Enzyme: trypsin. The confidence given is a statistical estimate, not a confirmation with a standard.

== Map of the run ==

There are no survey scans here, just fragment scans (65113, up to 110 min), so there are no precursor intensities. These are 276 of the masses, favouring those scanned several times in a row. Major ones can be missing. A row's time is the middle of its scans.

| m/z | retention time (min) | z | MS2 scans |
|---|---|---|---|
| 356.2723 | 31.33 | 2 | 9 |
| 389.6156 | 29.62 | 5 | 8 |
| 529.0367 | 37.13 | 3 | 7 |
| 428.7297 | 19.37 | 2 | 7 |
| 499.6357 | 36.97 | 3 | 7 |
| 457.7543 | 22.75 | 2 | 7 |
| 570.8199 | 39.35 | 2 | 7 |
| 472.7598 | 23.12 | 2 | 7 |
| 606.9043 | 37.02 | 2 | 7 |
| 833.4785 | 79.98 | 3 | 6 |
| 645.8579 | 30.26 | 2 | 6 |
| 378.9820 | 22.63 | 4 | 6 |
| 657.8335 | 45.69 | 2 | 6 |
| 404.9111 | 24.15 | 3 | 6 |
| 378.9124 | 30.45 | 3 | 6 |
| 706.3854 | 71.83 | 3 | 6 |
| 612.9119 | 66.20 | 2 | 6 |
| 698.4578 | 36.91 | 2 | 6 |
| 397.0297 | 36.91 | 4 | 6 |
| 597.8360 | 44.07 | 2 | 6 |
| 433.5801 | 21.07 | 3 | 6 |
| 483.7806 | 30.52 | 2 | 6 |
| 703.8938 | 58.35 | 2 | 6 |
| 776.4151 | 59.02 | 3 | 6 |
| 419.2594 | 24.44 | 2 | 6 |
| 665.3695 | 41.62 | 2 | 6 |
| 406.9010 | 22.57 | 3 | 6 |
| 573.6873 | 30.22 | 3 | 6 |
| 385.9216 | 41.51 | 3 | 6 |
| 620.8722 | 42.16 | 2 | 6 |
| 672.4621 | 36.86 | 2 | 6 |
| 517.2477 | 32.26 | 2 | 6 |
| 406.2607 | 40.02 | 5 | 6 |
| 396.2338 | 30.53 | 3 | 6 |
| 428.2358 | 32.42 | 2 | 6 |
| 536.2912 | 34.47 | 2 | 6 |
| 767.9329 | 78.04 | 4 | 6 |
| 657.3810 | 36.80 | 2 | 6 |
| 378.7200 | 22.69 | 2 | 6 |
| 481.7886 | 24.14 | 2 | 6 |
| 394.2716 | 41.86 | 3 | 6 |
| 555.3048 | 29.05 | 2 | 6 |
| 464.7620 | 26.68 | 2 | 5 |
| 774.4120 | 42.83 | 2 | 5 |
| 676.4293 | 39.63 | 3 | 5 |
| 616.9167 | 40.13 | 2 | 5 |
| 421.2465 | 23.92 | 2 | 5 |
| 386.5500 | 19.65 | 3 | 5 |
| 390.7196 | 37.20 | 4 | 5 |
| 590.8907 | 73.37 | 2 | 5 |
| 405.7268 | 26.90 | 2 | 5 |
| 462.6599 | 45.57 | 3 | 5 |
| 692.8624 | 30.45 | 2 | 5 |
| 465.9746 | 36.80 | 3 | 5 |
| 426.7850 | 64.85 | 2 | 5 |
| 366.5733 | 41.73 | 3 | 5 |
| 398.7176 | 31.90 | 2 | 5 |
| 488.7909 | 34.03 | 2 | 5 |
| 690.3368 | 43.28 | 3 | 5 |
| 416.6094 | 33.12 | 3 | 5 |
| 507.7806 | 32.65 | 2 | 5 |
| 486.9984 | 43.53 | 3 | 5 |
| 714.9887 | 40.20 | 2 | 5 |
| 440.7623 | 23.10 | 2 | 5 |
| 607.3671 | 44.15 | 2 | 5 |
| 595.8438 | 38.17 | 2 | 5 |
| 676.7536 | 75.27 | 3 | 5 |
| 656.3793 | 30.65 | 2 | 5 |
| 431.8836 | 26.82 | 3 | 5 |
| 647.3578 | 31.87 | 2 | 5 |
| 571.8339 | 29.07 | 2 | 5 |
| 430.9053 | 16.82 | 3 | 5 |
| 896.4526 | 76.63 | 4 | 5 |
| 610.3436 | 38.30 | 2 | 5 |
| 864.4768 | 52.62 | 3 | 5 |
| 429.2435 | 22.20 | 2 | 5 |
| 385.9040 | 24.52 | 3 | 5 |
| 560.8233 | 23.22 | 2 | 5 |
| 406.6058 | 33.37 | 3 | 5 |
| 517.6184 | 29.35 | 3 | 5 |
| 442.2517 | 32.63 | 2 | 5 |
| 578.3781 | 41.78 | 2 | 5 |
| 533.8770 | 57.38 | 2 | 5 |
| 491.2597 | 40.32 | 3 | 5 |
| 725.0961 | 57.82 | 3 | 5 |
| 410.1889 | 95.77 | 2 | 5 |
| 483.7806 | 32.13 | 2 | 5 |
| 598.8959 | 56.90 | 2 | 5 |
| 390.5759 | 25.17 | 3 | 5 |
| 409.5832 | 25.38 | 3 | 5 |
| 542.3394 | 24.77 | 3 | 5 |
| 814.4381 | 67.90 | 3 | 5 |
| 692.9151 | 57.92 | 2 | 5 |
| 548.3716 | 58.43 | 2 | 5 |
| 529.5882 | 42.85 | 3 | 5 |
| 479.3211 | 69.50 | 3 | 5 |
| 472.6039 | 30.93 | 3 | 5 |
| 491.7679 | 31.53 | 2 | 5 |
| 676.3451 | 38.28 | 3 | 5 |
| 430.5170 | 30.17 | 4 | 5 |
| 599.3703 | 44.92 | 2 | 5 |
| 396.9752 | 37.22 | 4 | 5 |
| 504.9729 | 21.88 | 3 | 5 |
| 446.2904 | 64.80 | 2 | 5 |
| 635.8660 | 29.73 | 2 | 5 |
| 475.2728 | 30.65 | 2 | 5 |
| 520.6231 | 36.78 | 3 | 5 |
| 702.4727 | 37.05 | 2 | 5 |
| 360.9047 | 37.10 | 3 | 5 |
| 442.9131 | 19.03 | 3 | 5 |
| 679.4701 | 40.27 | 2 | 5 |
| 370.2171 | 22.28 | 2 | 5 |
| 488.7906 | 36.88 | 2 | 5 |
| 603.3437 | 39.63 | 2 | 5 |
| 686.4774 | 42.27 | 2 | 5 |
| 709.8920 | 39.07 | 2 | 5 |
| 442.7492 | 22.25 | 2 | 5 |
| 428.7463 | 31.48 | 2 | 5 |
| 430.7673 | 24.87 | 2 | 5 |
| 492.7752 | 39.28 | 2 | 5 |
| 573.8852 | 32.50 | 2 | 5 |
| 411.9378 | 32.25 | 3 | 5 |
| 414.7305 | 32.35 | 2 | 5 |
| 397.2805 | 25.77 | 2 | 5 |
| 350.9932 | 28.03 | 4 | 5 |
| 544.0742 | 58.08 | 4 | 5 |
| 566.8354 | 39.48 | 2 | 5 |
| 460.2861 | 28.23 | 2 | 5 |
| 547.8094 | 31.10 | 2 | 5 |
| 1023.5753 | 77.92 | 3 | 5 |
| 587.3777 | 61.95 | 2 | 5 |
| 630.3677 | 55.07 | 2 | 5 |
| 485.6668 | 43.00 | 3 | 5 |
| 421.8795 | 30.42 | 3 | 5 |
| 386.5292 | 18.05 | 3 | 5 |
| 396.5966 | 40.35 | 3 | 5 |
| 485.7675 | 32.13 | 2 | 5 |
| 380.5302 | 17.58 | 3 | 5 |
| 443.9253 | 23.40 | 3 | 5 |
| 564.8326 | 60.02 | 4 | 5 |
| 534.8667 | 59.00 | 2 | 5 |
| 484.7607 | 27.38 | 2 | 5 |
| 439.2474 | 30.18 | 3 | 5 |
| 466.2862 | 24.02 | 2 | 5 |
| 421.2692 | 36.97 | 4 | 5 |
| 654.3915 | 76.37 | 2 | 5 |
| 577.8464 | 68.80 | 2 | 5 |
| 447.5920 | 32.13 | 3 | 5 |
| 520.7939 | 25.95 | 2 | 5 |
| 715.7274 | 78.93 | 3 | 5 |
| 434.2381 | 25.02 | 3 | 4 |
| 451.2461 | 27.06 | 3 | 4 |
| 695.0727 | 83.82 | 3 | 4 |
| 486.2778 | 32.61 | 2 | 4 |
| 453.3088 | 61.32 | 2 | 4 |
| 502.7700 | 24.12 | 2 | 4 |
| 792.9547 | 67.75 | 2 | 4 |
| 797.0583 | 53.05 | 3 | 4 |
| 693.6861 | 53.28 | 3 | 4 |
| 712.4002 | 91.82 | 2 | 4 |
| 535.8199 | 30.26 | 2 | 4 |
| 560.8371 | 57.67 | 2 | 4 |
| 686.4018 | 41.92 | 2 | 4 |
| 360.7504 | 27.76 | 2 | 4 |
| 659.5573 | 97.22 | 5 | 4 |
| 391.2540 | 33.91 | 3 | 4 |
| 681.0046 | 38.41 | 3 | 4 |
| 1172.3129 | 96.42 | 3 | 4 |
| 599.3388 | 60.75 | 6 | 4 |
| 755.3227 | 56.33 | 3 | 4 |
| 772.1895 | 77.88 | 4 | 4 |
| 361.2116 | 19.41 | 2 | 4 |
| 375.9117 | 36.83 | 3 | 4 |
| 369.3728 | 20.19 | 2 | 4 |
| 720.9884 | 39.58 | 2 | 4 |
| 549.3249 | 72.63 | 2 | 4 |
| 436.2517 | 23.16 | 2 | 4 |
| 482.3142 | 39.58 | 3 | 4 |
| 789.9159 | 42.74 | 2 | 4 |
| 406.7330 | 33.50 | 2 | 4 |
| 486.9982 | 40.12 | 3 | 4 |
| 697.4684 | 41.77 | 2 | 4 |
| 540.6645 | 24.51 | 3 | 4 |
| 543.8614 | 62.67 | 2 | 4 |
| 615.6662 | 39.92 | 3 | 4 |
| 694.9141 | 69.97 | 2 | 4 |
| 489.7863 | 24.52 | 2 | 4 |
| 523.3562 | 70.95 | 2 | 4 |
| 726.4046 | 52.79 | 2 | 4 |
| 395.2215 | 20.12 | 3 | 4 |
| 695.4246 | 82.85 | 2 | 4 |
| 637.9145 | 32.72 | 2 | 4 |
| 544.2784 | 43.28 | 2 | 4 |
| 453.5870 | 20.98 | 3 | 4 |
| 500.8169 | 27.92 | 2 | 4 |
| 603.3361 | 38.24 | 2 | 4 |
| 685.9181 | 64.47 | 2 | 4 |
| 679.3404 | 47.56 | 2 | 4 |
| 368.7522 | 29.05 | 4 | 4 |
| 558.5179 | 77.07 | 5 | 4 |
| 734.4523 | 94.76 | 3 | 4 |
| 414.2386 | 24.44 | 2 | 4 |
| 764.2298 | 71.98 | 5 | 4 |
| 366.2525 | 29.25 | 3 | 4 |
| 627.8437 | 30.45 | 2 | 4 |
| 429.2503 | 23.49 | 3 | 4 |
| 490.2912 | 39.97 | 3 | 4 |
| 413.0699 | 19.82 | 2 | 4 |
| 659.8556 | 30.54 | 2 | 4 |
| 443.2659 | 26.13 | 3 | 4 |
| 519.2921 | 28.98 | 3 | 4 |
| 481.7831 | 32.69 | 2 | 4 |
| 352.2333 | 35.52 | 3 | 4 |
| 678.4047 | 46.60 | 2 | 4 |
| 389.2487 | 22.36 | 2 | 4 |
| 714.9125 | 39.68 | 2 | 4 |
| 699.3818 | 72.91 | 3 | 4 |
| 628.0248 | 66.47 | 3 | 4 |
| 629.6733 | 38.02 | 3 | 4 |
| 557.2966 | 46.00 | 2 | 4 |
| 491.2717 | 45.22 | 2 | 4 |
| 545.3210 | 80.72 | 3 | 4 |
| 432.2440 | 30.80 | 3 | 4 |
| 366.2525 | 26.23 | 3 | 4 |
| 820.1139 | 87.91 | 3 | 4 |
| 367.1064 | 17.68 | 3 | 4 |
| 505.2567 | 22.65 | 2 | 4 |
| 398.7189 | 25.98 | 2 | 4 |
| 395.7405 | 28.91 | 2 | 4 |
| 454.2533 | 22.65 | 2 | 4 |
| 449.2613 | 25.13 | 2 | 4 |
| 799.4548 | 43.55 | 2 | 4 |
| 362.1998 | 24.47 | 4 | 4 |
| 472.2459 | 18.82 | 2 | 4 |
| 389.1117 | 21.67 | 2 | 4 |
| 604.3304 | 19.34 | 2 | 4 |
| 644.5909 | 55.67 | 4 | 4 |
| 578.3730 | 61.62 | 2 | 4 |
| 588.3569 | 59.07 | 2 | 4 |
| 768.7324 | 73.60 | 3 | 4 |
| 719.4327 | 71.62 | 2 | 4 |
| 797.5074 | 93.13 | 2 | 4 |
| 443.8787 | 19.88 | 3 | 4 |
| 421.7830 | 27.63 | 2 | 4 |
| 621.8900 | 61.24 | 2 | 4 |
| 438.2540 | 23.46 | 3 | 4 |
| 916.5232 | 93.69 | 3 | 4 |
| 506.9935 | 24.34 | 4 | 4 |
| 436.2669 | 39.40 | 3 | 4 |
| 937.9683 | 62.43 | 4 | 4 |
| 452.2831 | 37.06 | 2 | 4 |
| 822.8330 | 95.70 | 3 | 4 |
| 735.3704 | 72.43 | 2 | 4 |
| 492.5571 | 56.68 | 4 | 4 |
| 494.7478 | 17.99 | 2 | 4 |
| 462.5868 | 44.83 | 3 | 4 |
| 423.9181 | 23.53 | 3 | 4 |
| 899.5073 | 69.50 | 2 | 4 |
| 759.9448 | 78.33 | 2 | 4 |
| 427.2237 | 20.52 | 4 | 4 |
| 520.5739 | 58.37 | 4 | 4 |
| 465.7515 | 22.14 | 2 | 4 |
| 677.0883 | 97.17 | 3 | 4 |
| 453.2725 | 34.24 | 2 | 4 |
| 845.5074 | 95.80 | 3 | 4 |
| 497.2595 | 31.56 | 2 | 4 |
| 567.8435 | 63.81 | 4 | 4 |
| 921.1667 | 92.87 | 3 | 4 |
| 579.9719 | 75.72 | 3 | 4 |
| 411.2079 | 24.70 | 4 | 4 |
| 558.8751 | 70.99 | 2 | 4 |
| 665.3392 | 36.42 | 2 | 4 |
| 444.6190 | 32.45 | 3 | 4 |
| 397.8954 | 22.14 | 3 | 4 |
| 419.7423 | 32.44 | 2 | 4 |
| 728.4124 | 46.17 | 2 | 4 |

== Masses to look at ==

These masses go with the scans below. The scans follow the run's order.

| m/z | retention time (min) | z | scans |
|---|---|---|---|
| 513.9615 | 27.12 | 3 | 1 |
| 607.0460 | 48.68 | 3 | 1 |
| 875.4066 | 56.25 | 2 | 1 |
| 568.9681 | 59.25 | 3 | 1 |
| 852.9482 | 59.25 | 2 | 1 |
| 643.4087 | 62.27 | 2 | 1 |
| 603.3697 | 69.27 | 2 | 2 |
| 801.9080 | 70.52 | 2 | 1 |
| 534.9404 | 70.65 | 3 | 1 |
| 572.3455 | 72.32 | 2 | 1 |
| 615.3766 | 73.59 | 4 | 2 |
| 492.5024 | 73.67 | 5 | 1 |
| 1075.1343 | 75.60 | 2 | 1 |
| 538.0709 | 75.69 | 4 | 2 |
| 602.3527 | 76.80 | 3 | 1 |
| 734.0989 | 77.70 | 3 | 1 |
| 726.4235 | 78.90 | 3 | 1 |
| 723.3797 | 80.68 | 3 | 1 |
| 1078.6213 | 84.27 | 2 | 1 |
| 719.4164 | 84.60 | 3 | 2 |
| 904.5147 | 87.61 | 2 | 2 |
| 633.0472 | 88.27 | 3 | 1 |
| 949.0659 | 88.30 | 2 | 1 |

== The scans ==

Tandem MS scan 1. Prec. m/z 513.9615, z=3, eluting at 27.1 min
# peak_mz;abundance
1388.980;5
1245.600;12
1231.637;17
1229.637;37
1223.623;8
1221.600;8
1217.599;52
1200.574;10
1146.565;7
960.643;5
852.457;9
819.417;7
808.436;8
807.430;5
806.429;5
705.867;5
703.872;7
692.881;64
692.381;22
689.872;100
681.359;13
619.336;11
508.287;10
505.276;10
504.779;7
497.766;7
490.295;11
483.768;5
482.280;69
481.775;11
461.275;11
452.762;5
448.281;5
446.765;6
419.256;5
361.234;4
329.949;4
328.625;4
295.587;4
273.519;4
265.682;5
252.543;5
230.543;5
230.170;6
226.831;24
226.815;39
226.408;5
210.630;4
Candidates:
- [TMTpro]-NAEAEK[TMTpro]NR | toss-up
Annotated peaks:
| m/z | ion |
|---|---|
| 361.23 | y3(2+) |
| 461.28 | y5(2+) |
| 419.26 | b1 |
| 490.30 | b2 |
| 619.34 | b3 |
| 819.42 | b5 |
| 452.76 | y5-NH3(2+) |
| 508.29 | prec-NH3(3+) |

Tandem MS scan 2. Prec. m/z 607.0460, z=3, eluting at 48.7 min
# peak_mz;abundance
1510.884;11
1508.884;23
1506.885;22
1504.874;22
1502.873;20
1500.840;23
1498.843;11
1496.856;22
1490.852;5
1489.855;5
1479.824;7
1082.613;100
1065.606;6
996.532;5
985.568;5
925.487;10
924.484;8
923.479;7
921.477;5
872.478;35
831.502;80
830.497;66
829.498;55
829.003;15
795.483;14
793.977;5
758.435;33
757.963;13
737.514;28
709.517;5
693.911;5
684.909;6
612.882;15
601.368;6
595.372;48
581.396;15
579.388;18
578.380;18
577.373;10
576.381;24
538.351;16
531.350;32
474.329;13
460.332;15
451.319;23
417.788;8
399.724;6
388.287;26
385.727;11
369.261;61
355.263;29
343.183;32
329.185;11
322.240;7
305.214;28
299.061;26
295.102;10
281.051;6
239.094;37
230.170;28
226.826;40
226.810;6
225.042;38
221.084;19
Candidates:
- [TMTpro]-K[TMTpro]PINYGSK[TMTpro] | near certain
Annotated peaks:
| m/z | ion |
|---|---|
| 451.32 | y1 |
| 538.35 | y2 |
| 595.37 | y3 |
| 758.44 | y4 |
| 872.48 | y5 |
| 985.57 | y6 |
| 1082.61 | y7 |
| 737.51 | b1 |
| 369.26 | b1(2+) |
| 417.79 | b2(2+) |
| 474.33 | b3(2+) |
| 531.35 | b4(2+) |
| 612.88 | b5(2+) |
| 684.91 | b7(2+) |
| 709.52 | a1 |
| 601.37 | prec-NH3(3+) |
| 305.21 | cleaved tag |

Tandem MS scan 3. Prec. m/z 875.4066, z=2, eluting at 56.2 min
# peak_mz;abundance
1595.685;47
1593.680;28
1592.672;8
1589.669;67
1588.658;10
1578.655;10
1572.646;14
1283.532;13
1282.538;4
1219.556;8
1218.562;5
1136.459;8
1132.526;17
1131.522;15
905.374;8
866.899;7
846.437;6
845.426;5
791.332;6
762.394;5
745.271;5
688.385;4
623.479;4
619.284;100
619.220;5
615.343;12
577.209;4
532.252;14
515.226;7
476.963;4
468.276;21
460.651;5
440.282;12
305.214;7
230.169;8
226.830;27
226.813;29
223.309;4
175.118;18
Candidates:
- [TMTpro]-YFTENGDSPMER | near certain
Annotated peaks:
| m/z | ion |
|---|---|
| 175.12 | y1 |
| 532.25 | y4 |
| 619.28 | y5 |
| 791.33 | y7 |
| 905.37 | y8 |
| 1282.54 | y11 |
| 468.28 | b1 |
| 615.34 | b2 |
| 845.43 | b4 |
| 1131.52 | b7 |
| 1218.56 | b8 |
| 515.23 | y4-NH3 |
| 440.28 | a1 |
| 866.90 | prec-NH3(2+) |
| 305.21 | cleaved tag |
| 1132.53 | b7 M+1 |

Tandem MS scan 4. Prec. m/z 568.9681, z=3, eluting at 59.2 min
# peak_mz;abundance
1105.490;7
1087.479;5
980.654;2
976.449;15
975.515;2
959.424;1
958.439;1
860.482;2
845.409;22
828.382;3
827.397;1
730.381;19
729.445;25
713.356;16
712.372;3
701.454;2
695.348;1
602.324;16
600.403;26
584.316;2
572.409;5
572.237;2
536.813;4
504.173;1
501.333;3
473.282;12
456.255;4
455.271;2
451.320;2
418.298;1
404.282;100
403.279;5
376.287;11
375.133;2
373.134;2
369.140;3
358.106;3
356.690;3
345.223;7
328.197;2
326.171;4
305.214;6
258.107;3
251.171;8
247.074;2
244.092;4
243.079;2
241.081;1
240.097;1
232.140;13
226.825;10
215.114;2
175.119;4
Candidates:
- [TMTpro]-VPVEMDQEQIGR | near certain
Annotated peaks:
| m/z | ion |
|---|---|
| 175.12 | y1 |
| 232.14 | y2 |
| 345.22 | y3 |
| 473.28 | y4 |
| 602.32 | y5 |
| 730.38 | y6 |
| 845.41 | y7 |
| 976.45 | y8 |
| 1105.49 | y9 |
| 404.28 | b1 |
| 501.33 | b2 |
| 600.40 | b3 |
| 729.45 | b4 |
| 860.48 | b5 |
| 975.52 | b6 |
| 215.11 | y2-NH3 |
| 328.20 | y3-NH3 |
| 455.27 | y4-H2O |
| 456.26 | y4-NH3 |
| 584.32 | y5-H2O |
| 712.37 | y6-H2O |
| 713.36 | y6-NH3 |
| 356.69 | y6-H2O(2+) |
| 827.40 | y7-H2O |
| 828.38 | y7-NH3 |
| 958.44 | y8-H2O |
| 959.42 | y8-NH3 |
| 1087.48 | y9-H2O |
| 376.29 | a1 |
| 572.41 | a3 |
| 701.45 | a4 |
| 240.10 | int(QE-H2O) |
| 244.09 | int(DQ) |
| 247.07 | int(MD) |
| 258.11 | int(QE) |
| 326.17 | int(PVE) |
| 373.13 | int(DQE) |
| 375.13 | int(MDQ) |
| 504.17 | int(EMDQ) |
| 572.24 | int(PVEMD) |
| 305.21 | cleaved tag |

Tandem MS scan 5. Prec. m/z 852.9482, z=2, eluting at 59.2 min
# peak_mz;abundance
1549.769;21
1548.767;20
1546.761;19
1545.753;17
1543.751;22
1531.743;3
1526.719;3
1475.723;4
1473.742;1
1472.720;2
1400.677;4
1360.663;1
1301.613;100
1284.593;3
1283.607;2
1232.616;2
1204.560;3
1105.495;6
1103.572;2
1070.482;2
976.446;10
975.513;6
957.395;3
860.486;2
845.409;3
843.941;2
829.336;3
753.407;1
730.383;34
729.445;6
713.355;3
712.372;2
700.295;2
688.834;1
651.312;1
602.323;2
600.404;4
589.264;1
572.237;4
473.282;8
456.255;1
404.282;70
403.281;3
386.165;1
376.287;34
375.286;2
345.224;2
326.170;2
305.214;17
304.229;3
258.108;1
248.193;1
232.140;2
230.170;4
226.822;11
Same neutral mass as scan 4, at another charge and at about the same time. Recurring here: that scan's y2, y3, y4, y5, y6, y7, y8 and y9.
Candidates:
- [TMTpro]-VPVEMDQEQIGR | near certain
Annotated peaks:
| m/z | ion |
|---|---|
| 232.14 | y2 |
| 345.22 | y3 |
| 473.28 | y4 |
| 602.32 | y5 |
| 730.38 | y6 |
| 845.41 | y7 |
| 976.45 | y8 |
| 1105.50 | y9 |
| 1204.56 | y10 |
| 1301.61 | y11 |
| 651.31 | y11(2+) |
| 404.28 | b1 |
| 600.40 | b3 |
| 729.45 | b4 |
| 860.49 | b5 |
| 975.51 | b6 |
| 1103.57 | b7 |
| 1232.62 | b8 |
| 1360.66 | b9 |
| 1473.74 | b10 |
| 456.26 | y4-NH3 |
| 712.37 | y6-H2O |
| 713.36 | y6-NH3 |
| 1283.61 | y11-H2O |
| 1284.59 | y11-NH3 |
| 376.29 | a1 |
| 843.94 | prec-H2O(2+) |
| 258.11 | int(QE) |
| 326.17 | int(PVE) |
| 386.17 | int(QEQ) |
| 572.24 | int(PVEMD) |
| 700.30 | int(PVEMDQ) |
| 305.21 | cleaved tag |

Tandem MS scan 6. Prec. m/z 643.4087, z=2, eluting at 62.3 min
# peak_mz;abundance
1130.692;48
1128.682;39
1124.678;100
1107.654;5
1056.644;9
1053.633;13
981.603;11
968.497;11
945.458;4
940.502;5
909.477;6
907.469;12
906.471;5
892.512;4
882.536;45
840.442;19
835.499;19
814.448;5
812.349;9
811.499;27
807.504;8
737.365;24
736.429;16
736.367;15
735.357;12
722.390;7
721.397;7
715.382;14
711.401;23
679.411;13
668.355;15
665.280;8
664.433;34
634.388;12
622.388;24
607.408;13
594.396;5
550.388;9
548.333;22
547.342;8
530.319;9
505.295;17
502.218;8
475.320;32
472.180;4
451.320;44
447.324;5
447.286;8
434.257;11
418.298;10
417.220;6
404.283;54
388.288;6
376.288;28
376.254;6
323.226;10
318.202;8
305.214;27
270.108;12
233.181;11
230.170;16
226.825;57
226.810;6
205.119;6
Candidates:
- [TMTpro]-VAFGGVK[TMTpro] | near certain
Annotated peaks:
| m/z | ion |
|---|---|
| 451.32 | y1 |
| 550.39 | y2 |
| 607.41 | y3 |
| 664.43 | y4 |
| 811.50 | y5 |
| 882.54 | y6 |
| 404.28 | b1 |
| 475.32 | b2 |
| 622.39 | b3 |
| 679.41 | b4 |
| 736.43 | b5 |
| 835.50 | b6 |
| 376.29 | a1 |
| 447.32 | a2 |
| 594.40 | a3 |
| 807.50 | a6 |
| 305.21 | cleaved tag |

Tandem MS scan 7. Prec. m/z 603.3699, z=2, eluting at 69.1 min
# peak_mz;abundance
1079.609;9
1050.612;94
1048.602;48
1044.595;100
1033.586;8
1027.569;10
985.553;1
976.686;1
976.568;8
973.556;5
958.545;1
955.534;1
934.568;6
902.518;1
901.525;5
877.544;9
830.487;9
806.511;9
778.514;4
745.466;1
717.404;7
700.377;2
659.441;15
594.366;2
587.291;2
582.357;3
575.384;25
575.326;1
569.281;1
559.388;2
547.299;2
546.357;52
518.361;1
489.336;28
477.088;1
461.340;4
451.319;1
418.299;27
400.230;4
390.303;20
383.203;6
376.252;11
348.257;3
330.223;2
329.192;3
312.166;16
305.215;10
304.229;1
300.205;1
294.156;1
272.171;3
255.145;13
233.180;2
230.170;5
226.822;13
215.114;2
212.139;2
Candidates:
- [TMTpro]-ALIGFAGPR | near certain
Annotated peaks:
| m/z | ion |
|---|---|
| 272.17 | y2 |
| 329.19 | y3 |
| 400.23 | y4 |
| 547.30 | y5 |
| 717.40 | y7 |
| 830.49 | y8 |
| 376.25 | b1 |
| 489.34 | b2 |
| 659.44 | b4 |
| 806.51 | b5 |
| 877.54 | b6 |
| 934.57 | b7 |
| 255.15 | y2-NH3 |
| 312.17 | y3-NH3 |
| 383.20 | y4-NH3 |
| 587.29 | y6-NH3 |
| 700.38 | y7-NH3 |
| 348.26 | a1 |
| 461.34 | a2 |
| 778.51 | a5 |
| 594.37 | prec-H2O(2+) |
| 305.22 | cleaved tag |

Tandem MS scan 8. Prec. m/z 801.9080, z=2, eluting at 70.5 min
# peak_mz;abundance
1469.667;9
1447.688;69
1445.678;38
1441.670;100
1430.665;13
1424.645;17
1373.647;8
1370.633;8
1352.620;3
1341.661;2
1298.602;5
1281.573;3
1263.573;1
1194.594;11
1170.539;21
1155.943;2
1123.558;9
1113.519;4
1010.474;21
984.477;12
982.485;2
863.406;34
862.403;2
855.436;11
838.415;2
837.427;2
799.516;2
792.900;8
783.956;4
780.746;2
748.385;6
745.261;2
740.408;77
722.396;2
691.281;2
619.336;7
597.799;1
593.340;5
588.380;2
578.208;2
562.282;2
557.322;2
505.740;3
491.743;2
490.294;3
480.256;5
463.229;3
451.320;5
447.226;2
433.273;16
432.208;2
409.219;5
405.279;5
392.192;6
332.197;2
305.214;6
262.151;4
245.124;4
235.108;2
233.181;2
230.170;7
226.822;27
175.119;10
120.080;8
Candidates:
- [TMTpro]-QGEEDFLAFSR | near certain
Annotated peaks:
| m/z | ion |
|---|---|
| 175.12 | y1 |
| 262.15 | y2 |
| 409.22 | y3 |
| 480.26 | y4 |
| 593.34 | y5 |
| 740.41 | y6 |
| 855.44 | y7 |
| 984.48 | y8 |
| 1113.52 | y9 |
| 1170.54 | y10 |
| 433.27 | b1 |
| 490.29 | b2 |
| 619.34 | b3 |
| 748.39 | b4 |
| 863.41 | b5 |
| 1010.47 | b6 |
| 1123.56 | b7 |
| 1194.59 | b8 |
| 1341.66 | b9 |
| 245.12 | y2-NH3 |
| 392.19 | y3-NH3 |
| 463.23 | y4-NH3 |
| 722.40 | y6-H2O |
| 837.43 | y7-H2O |
| 838.42 | y7-NH3 |
| 405.28 | a1 |
| 982.49 | a6 |
| 792.90 | prec-H2O(2+) |
| 235.11 | int(FS) |
| 332.20 | int(FLA) |
| 447.23 | int(DFLA) |
| 120.08 | immonium F |
| 305.21 | cleaved tag |

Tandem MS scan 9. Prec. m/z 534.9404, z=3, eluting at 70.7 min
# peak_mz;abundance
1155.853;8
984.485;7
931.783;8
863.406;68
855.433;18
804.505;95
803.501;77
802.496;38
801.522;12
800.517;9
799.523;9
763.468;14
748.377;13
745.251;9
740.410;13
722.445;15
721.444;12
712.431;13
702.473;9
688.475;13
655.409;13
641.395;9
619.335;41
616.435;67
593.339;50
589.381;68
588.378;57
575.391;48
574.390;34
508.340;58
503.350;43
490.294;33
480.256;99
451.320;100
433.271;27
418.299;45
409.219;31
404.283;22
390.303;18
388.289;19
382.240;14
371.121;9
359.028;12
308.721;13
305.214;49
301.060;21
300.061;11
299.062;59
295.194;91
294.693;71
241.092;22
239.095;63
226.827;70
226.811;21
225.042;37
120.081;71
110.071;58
Same neutral mass as scan 8, in a different charge state and at about the same time. Recurring here: that scan's b4, b5, y3, y4, y5, y6, y7 and y8.
Candidates:
- [TMTpro]-QGEEDFLAFSR | near certain
Annotated peaks:
| m/z | ion |
|---|---|
| 409.22 | y3 |
| 480.26 | y4 |
| 593.34 | y5 |
| 740.41 | y6 |
| 855.43 | y7 |
| 984.49 | y8 |
| 433.27 | b1 |
| 490.29 | b2 |
| 619.34 | b3 |
| 748.38 | b4 |
| 863.41 | b5 |
| 120.08 | immonium F |
| 305.21 | cleaved tag |

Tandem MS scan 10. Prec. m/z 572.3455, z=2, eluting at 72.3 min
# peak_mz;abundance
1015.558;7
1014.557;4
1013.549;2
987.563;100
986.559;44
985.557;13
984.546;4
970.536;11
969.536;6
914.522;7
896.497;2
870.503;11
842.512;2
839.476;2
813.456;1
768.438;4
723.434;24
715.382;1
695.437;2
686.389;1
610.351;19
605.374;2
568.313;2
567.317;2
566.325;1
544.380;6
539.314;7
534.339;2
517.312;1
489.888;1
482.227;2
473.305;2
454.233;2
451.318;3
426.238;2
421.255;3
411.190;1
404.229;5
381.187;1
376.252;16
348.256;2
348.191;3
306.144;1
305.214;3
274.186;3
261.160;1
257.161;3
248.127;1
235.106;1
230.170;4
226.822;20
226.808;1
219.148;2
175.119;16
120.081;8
Candidates:
- [TMTpro]-AYALFVR | near certain
Annotated peaks:
| m/z | ion |
|---|---|
| 175.12 | y1 |
| 274.19 | y2 |
| 421.26 | y3 |
| 534.34 | y4 |
| 605.37 | y5 |
| 768.44 | y6 |
| 376.25 | b1 |
| 539.31 | b2 |
| 610.35 | b3 |
| 723.43 | b4 |
| 870.50 | b5 |
| 257.16 | y2-NH3 |
| 404.23 | y3-NH3 |
| 517.31 | y4-NH3 |
| 348.26 | a1 |
| 695.44 | a4 |
| 842.51 | a5 |
| 348.19 | int(YAL) |
| 120.08 | immonium F |
| 305.21 | cleaved tag |

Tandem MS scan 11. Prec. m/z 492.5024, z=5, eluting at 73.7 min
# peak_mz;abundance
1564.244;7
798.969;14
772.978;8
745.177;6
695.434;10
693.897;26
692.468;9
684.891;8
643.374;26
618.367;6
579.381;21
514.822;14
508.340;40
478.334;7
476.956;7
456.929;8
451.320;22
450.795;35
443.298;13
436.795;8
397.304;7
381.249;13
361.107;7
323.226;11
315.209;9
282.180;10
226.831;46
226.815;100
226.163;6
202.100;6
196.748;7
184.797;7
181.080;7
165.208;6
Candidates:
- [TMTpro]-YK[TMTpro]QEQTPLAVIAGK[TMTpro] | near certain
Annotated peaks:
| m/z | ion |
|---|---|
| 451.32 | y1 |
| 226.16 | y1(2+) |
| 508.34 | y2 |
| 579.38 | y3 |
| 692.47 | y4 |
| 450.80 | b2(2+) |
| 514.82 | b3(2+) |
| 643.37 | b5(2+) |
| 693.90 | b6(2+) |
| 798.97 | b8(2+) |
| 684.89 | b6-H2O(2+) |
| 282.18 | int(PLA) |
| 381.25 | int(PLAV) |

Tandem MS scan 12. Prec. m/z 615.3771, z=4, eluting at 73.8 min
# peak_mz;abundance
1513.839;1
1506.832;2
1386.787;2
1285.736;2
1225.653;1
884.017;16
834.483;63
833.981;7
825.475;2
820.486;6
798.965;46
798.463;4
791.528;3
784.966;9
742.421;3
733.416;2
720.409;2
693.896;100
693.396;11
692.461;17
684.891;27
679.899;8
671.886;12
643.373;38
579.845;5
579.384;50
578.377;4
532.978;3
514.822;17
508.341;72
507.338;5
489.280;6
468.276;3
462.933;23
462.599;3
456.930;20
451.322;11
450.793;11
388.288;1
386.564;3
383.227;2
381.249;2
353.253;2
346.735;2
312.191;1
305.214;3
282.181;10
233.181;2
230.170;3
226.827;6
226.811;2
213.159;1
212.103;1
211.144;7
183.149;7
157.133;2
Same neutral mass as scan 11, at another charge and at about the same time. The peaks in common include scan 11's b2(2+), b3(2+), b5(2+), b6(2+), b8(2+), y1, y2 and y4.
Candidates:
- [TMTpro]-YK[TMTpro]QEQTPLAVIAGK[TMTpro] | near certain
Annotated peaks:
| m/z | ion |
|---|---|
| 451.32 | y1 |
| 508.34 | y2 |
| 692.46 | y4 |
| 346.74 | y4(2+) |
| 791.53 | y5 |
| 468.28 | b1 |
| 450.79 | b2(2+) |
| 514.82 | b3(2+) |
| 1285.74 | b5 |
| 643.37 | b5(2+) |
| 1386.79 | b6 |
| 693.90 | b6(2+) |
| 742.42 | b7(2+) |
| 798.97 | b8(2+) |
| 834.48 | b9(2+) |
| 884.02 | b10(2+) |
| 578.38 | y9-H2O(2+) |
| 684.89 | b6-H2O(2+) |
| 733.42 | b7-H2O(2+) |
| 825.48 | b9-H2O(2+) |
| 183.15 | int(PL-CO) |
| 211.14 | int(PL) |
| 213.16 | int(VI) |
| 282.18 | int(PLA) |
| 312.19 | int(TPL) |
| 381.25 | int(PLAV) |
| 383.23 | int(TPLA) |
| 305.21 | cleaved tag |

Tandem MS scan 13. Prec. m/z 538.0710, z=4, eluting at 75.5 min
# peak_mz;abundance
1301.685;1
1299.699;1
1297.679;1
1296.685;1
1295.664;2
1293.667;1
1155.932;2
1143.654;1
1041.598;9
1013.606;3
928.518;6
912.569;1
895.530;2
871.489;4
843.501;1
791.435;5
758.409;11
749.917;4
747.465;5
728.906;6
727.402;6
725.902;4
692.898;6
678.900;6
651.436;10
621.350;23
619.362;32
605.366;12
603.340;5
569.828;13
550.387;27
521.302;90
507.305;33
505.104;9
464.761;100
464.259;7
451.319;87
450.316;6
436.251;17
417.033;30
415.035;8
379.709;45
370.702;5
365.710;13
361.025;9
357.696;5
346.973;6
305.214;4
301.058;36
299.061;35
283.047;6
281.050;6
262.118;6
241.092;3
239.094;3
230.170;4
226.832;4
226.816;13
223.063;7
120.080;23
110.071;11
Candidates:
- [TMTpro]-GGTTHIGLPVFNTVK[TMTpro] | near certain
Annotated peaks:
| m/z | ion |
|---|---|
| 451.32 | y1 |
| 550.39 | y2 |
| 651.44 | y3 |
| 621.35 | b4 |
| 758.41 | b5 |
| 379.71 | b5(2+) |
| 871.49 | b6 |
| 436.25 | b6(2+) |
| 928.52 | b7 |
| 464.76 | b7(2+) |
| 1041.60 | b8 |
| 521.30 | b8(2+) |
| 569.83 | b9(2+) |
| 619.36 | b10(2+) |
| 692.90 | b11(2+) |
| 749.92 | b12(2+) |
| 747.47 | y4-H2O |
| 603.34 | b4-H2O |
| 370.70 | b5-H2O(2+) |
| 791.44 | b13-H2O(2+) |
| 843.50 | a6 |
| 1013.61 | a8 |
| 262.12 | int(FN) |
| 110.07 | immonium H |
| 120.08 | immonium F |
| 305.21 | cleaved tag |

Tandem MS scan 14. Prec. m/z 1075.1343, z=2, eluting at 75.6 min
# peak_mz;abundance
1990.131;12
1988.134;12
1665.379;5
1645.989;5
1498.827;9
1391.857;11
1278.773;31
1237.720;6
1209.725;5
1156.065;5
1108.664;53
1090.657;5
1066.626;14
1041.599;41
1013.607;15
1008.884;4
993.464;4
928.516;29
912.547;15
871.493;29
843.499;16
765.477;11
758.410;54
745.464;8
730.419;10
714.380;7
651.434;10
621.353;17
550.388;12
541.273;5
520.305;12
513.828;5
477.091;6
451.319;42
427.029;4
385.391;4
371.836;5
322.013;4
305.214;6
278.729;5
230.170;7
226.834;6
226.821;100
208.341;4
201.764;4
The same neutral mass as scan 13, in a different charge state and at about the same time. Recurring here: scan 13's b4, b5, b6, b7, b8, y1, y2 and y3.
Candidates:
- [TMTpro]-GGTTHIGLPVFNTVK[TMTpro] | near certain
Annotated peaks:
| m/z | ion |
|---|---|
| 451.32 | y1 |
| 550.39 | y2 |
| 651.43 | y3 |
| 765.48 | y4 |
| 912.55 | y5 |
| 1108.66 | y7 |
| 1278.77 | y9 |
| 1391.86 | y10 |
| 520.31 | b3 |
| 621.35 | b4 |
| 758.41 | b5 |
| 871.49 | b6 |
| 928.52 | b7 |
| 1041.60 | b8 |
| 1237.72 | b10 |
| 1498.83 | b12 |
| 1090.66 | y7-H2O |
| 730.42 | a5 |
| 843.50 | a6 |
| 1013.61 | a8 |
| 1209.73 | a10 |
| 1066.63 | prec-NH3(2+) |
| 305.21 | cleaved tag |

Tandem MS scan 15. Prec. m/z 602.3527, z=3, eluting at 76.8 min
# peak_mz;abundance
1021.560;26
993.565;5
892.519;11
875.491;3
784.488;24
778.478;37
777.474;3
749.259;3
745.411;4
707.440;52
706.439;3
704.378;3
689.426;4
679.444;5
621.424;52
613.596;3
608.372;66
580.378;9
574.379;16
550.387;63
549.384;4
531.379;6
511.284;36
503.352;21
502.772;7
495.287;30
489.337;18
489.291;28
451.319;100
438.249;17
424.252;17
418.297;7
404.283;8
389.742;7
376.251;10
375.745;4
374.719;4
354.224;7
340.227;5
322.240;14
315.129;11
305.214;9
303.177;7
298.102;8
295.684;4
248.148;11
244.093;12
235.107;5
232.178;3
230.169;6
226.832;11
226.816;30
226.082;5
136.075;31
Candidates:
- [TMTpro]-W[Trp->Kynurenin]LVANEYAVK[TMTpro] | very likely
Annotated peaks:
| m/z | ion |
|---|---|
| 451.32 | y1 |
| 550.39 | y2 |
| 621.42 | y3 |
| 784.49 | y4 |
| 495.29 | b1 |
| 608.37 | b2 |
| 707.44 | b3 |
| 778.48 | b4 |
| 892.52 | b5 |
| 1021.56 | b6 |
| 689.43 | b3-H2O |
| 875.49 | b5-NH3 |
| 580.38 | a2 |
| 679.44 | a3 |
| 993.57 | a6 |
| 226.08 | int(NE-H2O) |
| 235.11 | int(YA) |
| 244.09 | int(NE) |
| 315.13 | int(ANE) |
| 136.08 | immonium Y |
| 305.21 | cleaved tag |

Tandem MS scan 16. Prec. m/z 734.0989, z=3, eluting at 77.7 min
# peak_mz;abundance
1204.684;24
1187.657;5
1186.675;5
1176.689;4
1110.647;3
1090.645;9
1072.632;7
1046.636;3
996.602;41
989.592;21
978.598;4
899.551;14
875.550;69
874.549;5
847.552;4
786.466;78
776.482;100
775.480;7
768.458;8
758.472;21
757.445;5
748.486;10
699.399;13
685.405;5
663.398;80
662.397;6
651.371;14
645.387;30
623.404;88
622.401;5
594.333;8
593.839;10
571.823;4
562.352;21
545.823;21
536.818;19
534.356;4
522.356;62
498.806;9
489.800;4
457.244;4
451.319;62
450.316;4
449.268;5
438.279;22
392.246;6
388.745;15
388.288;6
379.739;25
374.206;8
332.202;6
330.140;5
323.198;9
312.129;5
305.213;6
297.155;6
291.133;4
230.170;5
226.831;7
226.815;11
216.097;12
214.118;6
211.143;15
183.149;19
Candidates:
- [TMTpro]-SGLTIVNTNPLYTAK[TMTpro] | near certain
Annotated peaks:
| m/z | ion |
|---|---|
| 451.32 | y1 |
| 522.36 | y2 |
| 623.40 | y3 |
| 786.47 | y4 |
| 899.55 | y5 |
| 996.60 | y6 |
| 498.81 | y6(2+) |
| 1110.65 | y7 |
| 392.25 | b1 |
| 449.27 | b2 |
| 562.35 | b3 |
| 663.40 | b4 |
| 776.48 | b5 |
| 875.55 | b6 |
| 989.59 | b7 |
| 1090.65 | b8 |
| 1204.68 | b9 |
| 768.46 | y4-H2O |
| 978.60 | y6-H2O |
| 489.80 | y6-H2O(2+) |
| 645.39 | b4-H2O |
| 758.47 | b5-H2O |
| 1072.63 | b8-H2O |
| 1186.68 | b9-H2O |
| 1187.66 | b9-NH3 |
| 534.36 | a3 |
| 748.49 | a5 |
| 847.55 | a6 |
| 1176.69 | a9 |
| 183.15 | int(PL-CO) |
| 211.14 | int(PL) |
| 214.12 | int(VN) |
| 216.10 | int(NT) |
| 312.13 | int(NTN-H2O) |
| 330.14 | int(NTN) |
| 374.21 | int(PLY) |
| 305.21 | cleaved tag |

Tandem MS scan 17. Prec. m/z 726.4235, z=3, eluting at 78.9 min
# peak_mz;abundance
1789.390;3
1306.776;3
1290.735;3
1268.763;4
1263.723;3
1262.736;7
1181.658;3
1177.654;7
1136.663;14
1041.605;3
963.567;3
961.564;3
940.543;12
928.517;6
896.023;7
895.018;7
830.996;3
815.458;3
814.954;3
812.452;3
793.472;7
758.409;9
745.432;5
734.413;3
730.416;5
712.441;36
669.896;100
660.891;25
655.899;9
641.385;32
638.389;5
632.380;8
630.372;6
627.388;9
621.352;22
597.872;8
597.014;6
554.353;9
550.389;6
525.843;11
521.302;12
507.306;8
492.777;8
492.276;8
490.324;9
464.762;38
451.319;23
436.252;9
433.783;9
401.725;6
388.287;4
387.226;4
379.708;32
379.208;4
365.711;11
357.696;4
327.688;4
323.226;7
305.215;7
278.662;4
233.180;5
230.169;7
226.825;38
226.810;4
Against scan 13, this peptide measures about 27.99 Da heavier. Shared peaks include scan 13's b5(2+), b6(2+), b7, b7(2+), b8, b8(2+), y1 and y2.
Candidates:
- [TMTpro]-GGTTHIGLPVFNT[Formyl]VK[TMTpro] | very likely
Annotated peaks:
| m/z | ion |
|---|---|
| 451.32 | y1 |
| 550.39 | y2 |
| 793.47 | y4 |
| 940.54 | y5 |
| 1136.66 | y7 |
| 1306.78 | y9 |
| 621.35 | b4 |
| 758.41 | b5 |
| 379.71 | b5(2+) |
| 436.25 | b6(2+) |
| 928.52 | b7 |
| 464.76 | b7(2+) |
| 1041.61 | b8 |
| 521.30 | b8(2+) |
| 730.42 | a5 |
| 305.22 | cleaved tag |

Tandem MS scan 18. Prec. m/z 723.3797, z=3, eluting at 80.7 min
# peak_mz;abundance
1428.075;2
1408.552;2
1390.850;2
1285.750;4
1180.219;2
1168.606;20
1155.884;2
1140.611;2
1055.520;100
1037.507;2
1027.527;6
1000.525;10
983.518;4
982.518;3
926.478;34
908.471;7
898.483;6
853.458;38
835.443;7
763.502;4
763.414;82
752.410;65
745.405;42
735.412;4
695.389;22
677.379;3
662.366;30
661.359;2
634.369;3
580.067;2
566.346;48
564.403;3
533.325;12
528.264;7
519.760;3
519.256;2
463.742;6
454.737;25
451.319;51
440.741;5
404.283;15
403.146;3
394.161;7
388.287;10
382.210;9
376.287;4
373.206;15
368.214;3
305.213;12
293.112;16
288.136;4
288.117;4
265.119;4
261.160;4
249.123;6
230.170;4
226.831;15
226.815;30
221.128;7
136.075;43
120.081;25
Candidates:
- [TMTpro]-VEETYELFTGEDK[TMTpro] | near certain
Annotated peaks:
| m/z | ion |
|---|---|
| 451.32 | y1 |
| 566.35 | y2 |
| 695.39 | y3 |
| 752.41 | y4 |
| 853.46 | y5 |
| 1000.53 | y6 |
| 404.28 | b1 |
| 533.33 | b2 |
| 662.37 | b3 |
| 763.41 | b4 |
| 926.48 | b5 |
| 1055.52 | b6 |
| 1168.61 | b7 |
| 677.38 | y3-H2O |
| 835.44 | y5-H2O |
| 982.52 | y6-H2O |
| 745.41 | b4-H2O |
| 908.47 | b5-H2O |
| 1037.51 | b6-H2O |
| 376.29 | a1 |
| 634.37 | a3 |
| 898.48 | a5 |
| 1027.53 | a6 |
| 1140.61 | a7 |
| 221.13 | int(FT-CO) |
| 249.12 | int(FT) |
| 261.16 | int(LF) |
| 265.12 | int(TY) |
| 288.12 | int(TGE) |
| 293.11 | int(YE) |
| 394.16 | int(ETY) |
| 403.15 | int(TGED) |
| 120.08 | immonium F |
| 136.08 | immonium Y |
| 305.21 | cleaved tag |

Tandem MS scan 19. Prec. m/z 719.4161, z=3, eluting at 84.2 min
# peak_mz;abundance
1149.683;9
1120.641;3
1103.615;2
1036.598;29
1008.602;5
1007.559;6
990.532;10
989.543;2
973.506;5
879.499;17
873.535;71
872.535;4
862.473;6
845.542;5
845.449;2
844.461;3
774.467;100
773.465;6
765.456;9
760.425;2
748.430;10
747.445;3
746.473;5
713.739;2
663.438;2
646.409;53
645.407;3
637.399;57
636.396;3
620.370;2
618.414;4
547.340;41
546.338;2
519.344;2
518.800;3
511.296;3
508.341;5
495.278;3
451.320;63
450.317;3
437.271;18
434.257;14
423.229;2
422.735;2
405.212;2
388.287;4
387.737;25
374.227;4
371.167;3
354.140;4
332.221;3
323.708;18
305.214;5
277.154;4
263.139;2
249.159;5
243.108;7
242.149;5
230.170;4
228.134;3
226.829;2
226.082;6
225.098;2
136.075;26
Candidates:
- [TMTpro]-ELVQVYLQNQWK[TMTpro] | near certain
Annotated peaks:
| m/z | ion |
|---|---|
| 451.32 | y1 |
| 637.40 | y2 |
| 765.46 | y3 |
| 879.50 | y4 |
| 1007.56 | y5 |
| 1120.64 | y6 |
| 434.26 | b1 |
| 547.34 | b2 |
| 646.41 | b3 |
| 774.47 | b4 |
| 873.54 | b5 |
| 1036.60 | b6 |
| 1149.68 | b7 |
| 620.37 | y2-NH3 |
| 747.45 | y3-H2O |
| 748.43 | y3-NH3 |
| 862.47 | y4-NH3 |
| 990.53 | y5-NH3 |
| 1103.62 | y6-NH3 |
| 519.34 | a2 |
| 618.41 | a3 |
| 746.47 | a4 |
| 845.54 | a5 |
| 1008.60 | a6 |
| 713.74 | prec-NH3(3+) |
| 228.13 | int(VQ) |
| 242.15 | int(LQ) |
| 243.11 | int(QN) |
| 249.16 | int(YL-CO) |
| 263.14 | int(VY) |
| 277.15 | int(YL) |
| 371.17 | int(QNQ) |
| 405.21 | int(YLQ) |
| 136.08 | immonium Y |
| 305.21 | cleaved tag |

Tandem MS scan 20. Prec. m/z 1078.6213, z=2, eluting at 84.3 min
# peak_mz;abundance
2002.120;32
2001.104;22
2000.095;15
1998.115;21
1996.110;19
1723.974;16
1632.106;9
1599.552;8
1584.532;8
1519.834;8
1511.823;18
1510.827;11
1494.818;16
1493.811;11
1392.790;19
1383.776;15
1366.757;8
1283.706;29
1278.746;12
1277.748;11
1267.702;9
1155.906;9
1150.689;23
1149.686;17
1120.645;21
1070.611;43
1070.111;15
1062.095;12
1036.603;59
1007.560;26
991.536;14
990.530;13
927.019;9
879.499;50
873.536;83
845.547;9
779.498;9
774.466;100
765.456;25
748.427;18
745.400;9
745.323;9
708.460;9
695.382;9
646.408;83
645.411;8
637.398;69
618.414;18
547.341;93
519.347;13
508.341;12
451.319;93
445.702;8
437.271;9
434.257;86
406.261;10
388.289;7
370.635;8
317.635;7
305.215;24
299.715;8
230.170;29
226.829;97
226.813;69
The same neutral mass as scan 19, at another charge and at about the same time. Shared peaks include that scan's b6, b7, y1, y2, y3, y4, y5 and y6.
Candidates:
- [TMTpro]-ELVQVYLQNQWK[TMTpro] | near certain
Annotated peaks:
| m/z | ion |
|---|---|
| 451.32 | y1 |
| 637.40 | y2 |
| 765.46 | y3 |
| 879.50 | y4 |
| 1007.56 | y5 |
| 1120.65 | y6 |
| 1283.71 | y7 |
| 1510.83 | y9 |
| 434.26 | b1 |
| 547.34 | b2 |
| 646.41 | b3 |
| 774.47 | b4 |
| 873.54 | b5 |
| 1036.60 | b6 |
| 1149.69 | b7 |
| 1277.75 | b8 |
| 1519.83 | b10 |
| 748.43 | y3-NH3 |
| 990.53 | y5-NH3 |
| 1493.81 | y9-NH3 |
| 406.26 | a1 |
| 519.35 | a2 |
| 618.41 | a3 |
| 1070.11 | prec-NH3(2+) |
| 305.22 | cleaved tag |
| 991.54 | y5-NH3 M+1 |
| 1150.69 | b7 M+1 |
| 1278.75 | b8 M+1 |
| 1494.82 | y9-NH3 M+1 |
| 1511.82 | y9 M+1 |

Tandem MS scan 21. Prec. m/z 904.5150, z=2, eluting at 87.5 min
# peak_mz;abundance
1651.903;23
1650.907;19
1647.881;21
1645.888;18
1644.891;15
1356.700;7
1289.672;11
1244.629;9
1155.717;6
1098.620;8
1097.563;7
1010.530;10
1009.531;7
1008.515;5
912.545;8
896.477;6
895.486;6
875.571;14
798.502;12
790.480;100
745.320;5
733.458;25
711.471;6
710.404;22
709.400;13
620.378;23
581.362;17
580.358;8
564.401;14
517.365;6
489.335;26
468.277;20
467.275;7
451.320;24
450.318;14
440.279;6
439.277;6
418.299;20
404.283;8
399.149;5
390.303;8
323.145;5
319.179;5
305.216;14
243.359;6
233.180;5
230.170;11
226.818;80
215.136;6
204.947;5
Candidates:
- [TMTpro]-YLEWNSFLK[TMTpro] | near certain
Annotated peaks:
| m/z | ion |
|---|---|
| 451.32 | y1 |
| 564.40 | y2 |
| 711.47 | y3 |
| 798.50 | y4 |
| 912.55 | y5 |
| 1098.62 | y6 |
| 468.28 | b1 |
| 581.36 | b2 |
| 710.40 | b3 |
| 896.48 | b4 |
| 1010.53 | b5 |
| 1097.56 | b6 |
| 1244.63 | b7 |
| 440.28 | a1 |
| 305.22 | cleaved tag |

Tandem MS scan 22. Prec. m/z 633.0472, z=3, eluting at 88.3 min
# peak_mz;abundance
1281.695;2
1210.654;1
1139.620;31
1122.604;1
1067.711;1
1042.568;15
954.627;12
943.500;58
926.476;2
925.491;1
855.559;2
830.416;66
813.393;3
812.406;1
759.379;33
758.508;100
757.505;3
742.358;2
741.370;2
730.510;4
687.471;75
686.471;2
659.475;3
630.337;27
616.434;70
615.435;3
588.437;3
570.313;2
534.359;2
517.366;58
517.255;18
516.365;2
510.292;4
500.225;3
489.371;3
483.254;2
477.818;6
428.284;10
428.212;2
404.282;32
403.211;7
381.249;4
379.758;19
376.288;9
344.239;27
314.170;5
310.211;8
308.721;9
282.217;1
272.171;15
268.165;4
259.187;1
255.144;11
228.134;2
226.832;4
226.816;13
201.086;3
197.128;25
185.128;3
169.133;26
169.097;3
Candidates:
- [TMTpro]-VIVAAPVIAELNMPR | near certain
Annotated peaks:
| m/z | ion |
|---|---|
| 272.17 | y2 |
| 403.21 | y3 |
| 517.26 | y4 |
| 630.34 | y5 |
| 759.38 | y6 |
| 830.42 | y7 |
| 943.50 | y8 |
| 1042.57 | y9 |
| 1139.62 | y10 |
| 570.31 | y10(2+) |
| 1210.65 | y11 |
| 1281.70 | y12 |
| 404.28 | b1 |
| 517.37 | b2 |
| 616.43 | b3 |
| 687.47 | b4 |
| 758.51 | b5 |
| 855.56 | b6 |
| 954.63 | b7 |
| 1067.71 | b8 |
| 255.14 | y2-NH3 |
| 500.23 | y4-NH3 |
| 741.37 | y6-H2O |
| 742.36 | y6-NH3 |
| 812.41 | y7-H2O |
| 813.39 | y7-NH3 |
| 925.49 | y8-H2O |
| 926.48 | y8-NH3 |
| 1122.60 | y10-NH3 |
| 376.29 | a1 |
| 489.37 | a2 |
| 588.44 | a3 |
| 659.48 | a4 |
| 730.51 | a5 |
| 169.10 | int(AP) |
| 169.13 | int(PV-CO) |
| 185.13 | int(IA) |
| 197.13 | int(PV) |
| 201.09 | int(AE) |
| 228.13 | int(LN) |
| 268.17 | int(APV) |
| 310.21 | int(PVI) |
| 314.17 | int(IAE) |
| 381.25 | int(APVI) |
| 428.21 | int(AELN) |
| 510.29 | int(PVIAE) |

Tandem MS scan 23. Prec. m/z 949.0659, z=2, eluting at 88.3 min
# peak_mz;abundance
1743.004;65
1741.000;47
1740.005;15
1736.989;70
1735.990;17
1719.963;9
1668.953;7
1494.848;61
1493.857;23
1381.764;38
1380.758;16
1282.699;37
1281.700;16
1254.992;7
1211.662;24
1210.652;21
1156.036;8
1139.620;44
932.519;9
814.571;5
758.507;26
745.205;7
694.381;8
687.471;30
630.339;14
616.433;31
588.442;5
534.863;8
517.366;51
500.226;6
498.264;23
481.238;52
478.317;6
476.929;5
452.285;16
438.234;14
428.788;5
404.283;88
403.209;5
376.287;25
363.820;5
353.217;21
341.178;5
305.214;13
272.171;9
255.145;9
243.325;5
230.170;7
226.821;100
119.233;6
Same neutral mass as scan 22, in a different charge state and at about the same time. Recurring here: that scan's b4, b5, y2, y3, y5, y10, y11 and y12.
Candidates:
- [TMTpro]-VIVAAPVIAELNMPR | near certain
Annotated peaks:
| m/z | ion |
|---|---|
| 272.17 | y2 |
| 403.21 | y3 |
| 630.34 | y5 |
| 1139.62 | y10 |
| 1210.65 | y11 |
| 1281.70 | y12 |
| 1380.76 | y13 |
| 1493.86 | y14 |
| 404.28 | b1 |
| 517.37 | b2 |
| 616.43 | b3 |
| 687.47 | b4 |
| 758.51 | b5 |
| 255.15 | y2-NH3 |
| 500.23 | y4-NH3 |
| 376.29 | a1 |
| 588.44 | a3 |
| 305.21 | cleaved tag |
| 1211.66 | y11 M+1 |

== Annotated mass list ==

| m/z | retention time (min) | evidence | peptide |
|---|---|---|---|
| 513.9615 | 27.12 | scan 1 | [TMTpro]-NAEAEK[TMTpro]NR (only a guess) |
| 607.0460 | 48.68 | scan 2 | [TMTpro]-K[TMTpro]PINYGSK[TMTpro] |
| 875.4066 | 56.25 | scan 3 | [TMTpro]-YFTENGDSPMER |
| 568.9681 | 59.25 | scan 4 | [TMTpro]-VPVEMDQEQIGR |
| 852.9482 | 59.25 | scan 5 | [TMTpro]-VPVEMDQEQIGR |
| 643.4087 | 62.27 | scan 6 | [TMTpro]-VAFGGVK[TMTpro] |
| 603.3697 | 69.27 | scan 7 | [TMTpro]-ALIGFAGPR |
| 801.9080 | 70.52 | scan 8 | [TMTpro]-QGEEDFLAFSR |
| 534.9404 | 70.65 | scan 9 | [TMTpro]-QGEEDFLAFSR |
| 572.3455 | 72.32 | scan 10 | [TMTpro]-AYALFVR |
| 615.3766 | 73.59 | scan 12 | [TMTpro]-YK[TMTpro]QEQTPLAVIAGK[TMTpro] |
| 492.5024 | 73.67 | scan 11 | [TMTpro]-YK[TMTpro]QEQTPLAVIAGK[TMTpro] |
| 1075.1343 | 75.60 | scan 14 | [TMTpro]-GGTTHIGLPVFNTVK[TMTpro] |
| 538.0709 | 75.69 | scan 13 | [TMTpro]-GGTTHIGLPVFNTVK[TMTpro] |
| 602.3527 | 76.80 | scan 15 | [TMTpro]-W[Trp->Kynurenin]LVANEYAVK[TMTpro] |
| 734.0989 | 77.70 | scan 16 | [TMTpro]-SGLTIVNTNPLYTAK[TMTpro] |
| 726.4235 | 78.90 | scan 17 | [TMTpro]-GGTTHIGLPVFNT[Formyl]VK[TMTpro] |
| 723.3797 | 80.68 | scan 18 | [TMTpro]-VEETYELFTGEDK[TMTpro] |
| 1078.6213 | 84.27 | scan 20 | [TMTpro]-ELVQVYLQNQWK[TMTpro] |
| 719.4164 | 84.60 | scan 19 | [TMTpro]-ELVQVYLQNQWK[TMTpro] |
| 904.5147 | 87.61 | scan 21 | [TMTpro]-YLEWNSFLK[TMTpro] |
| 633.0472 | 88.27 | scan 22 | [TMTpro]-VIVAAPVIAELNMPR |
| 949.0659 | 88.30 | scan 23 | [TMTpro]-VIVAAPVIAELNMPR |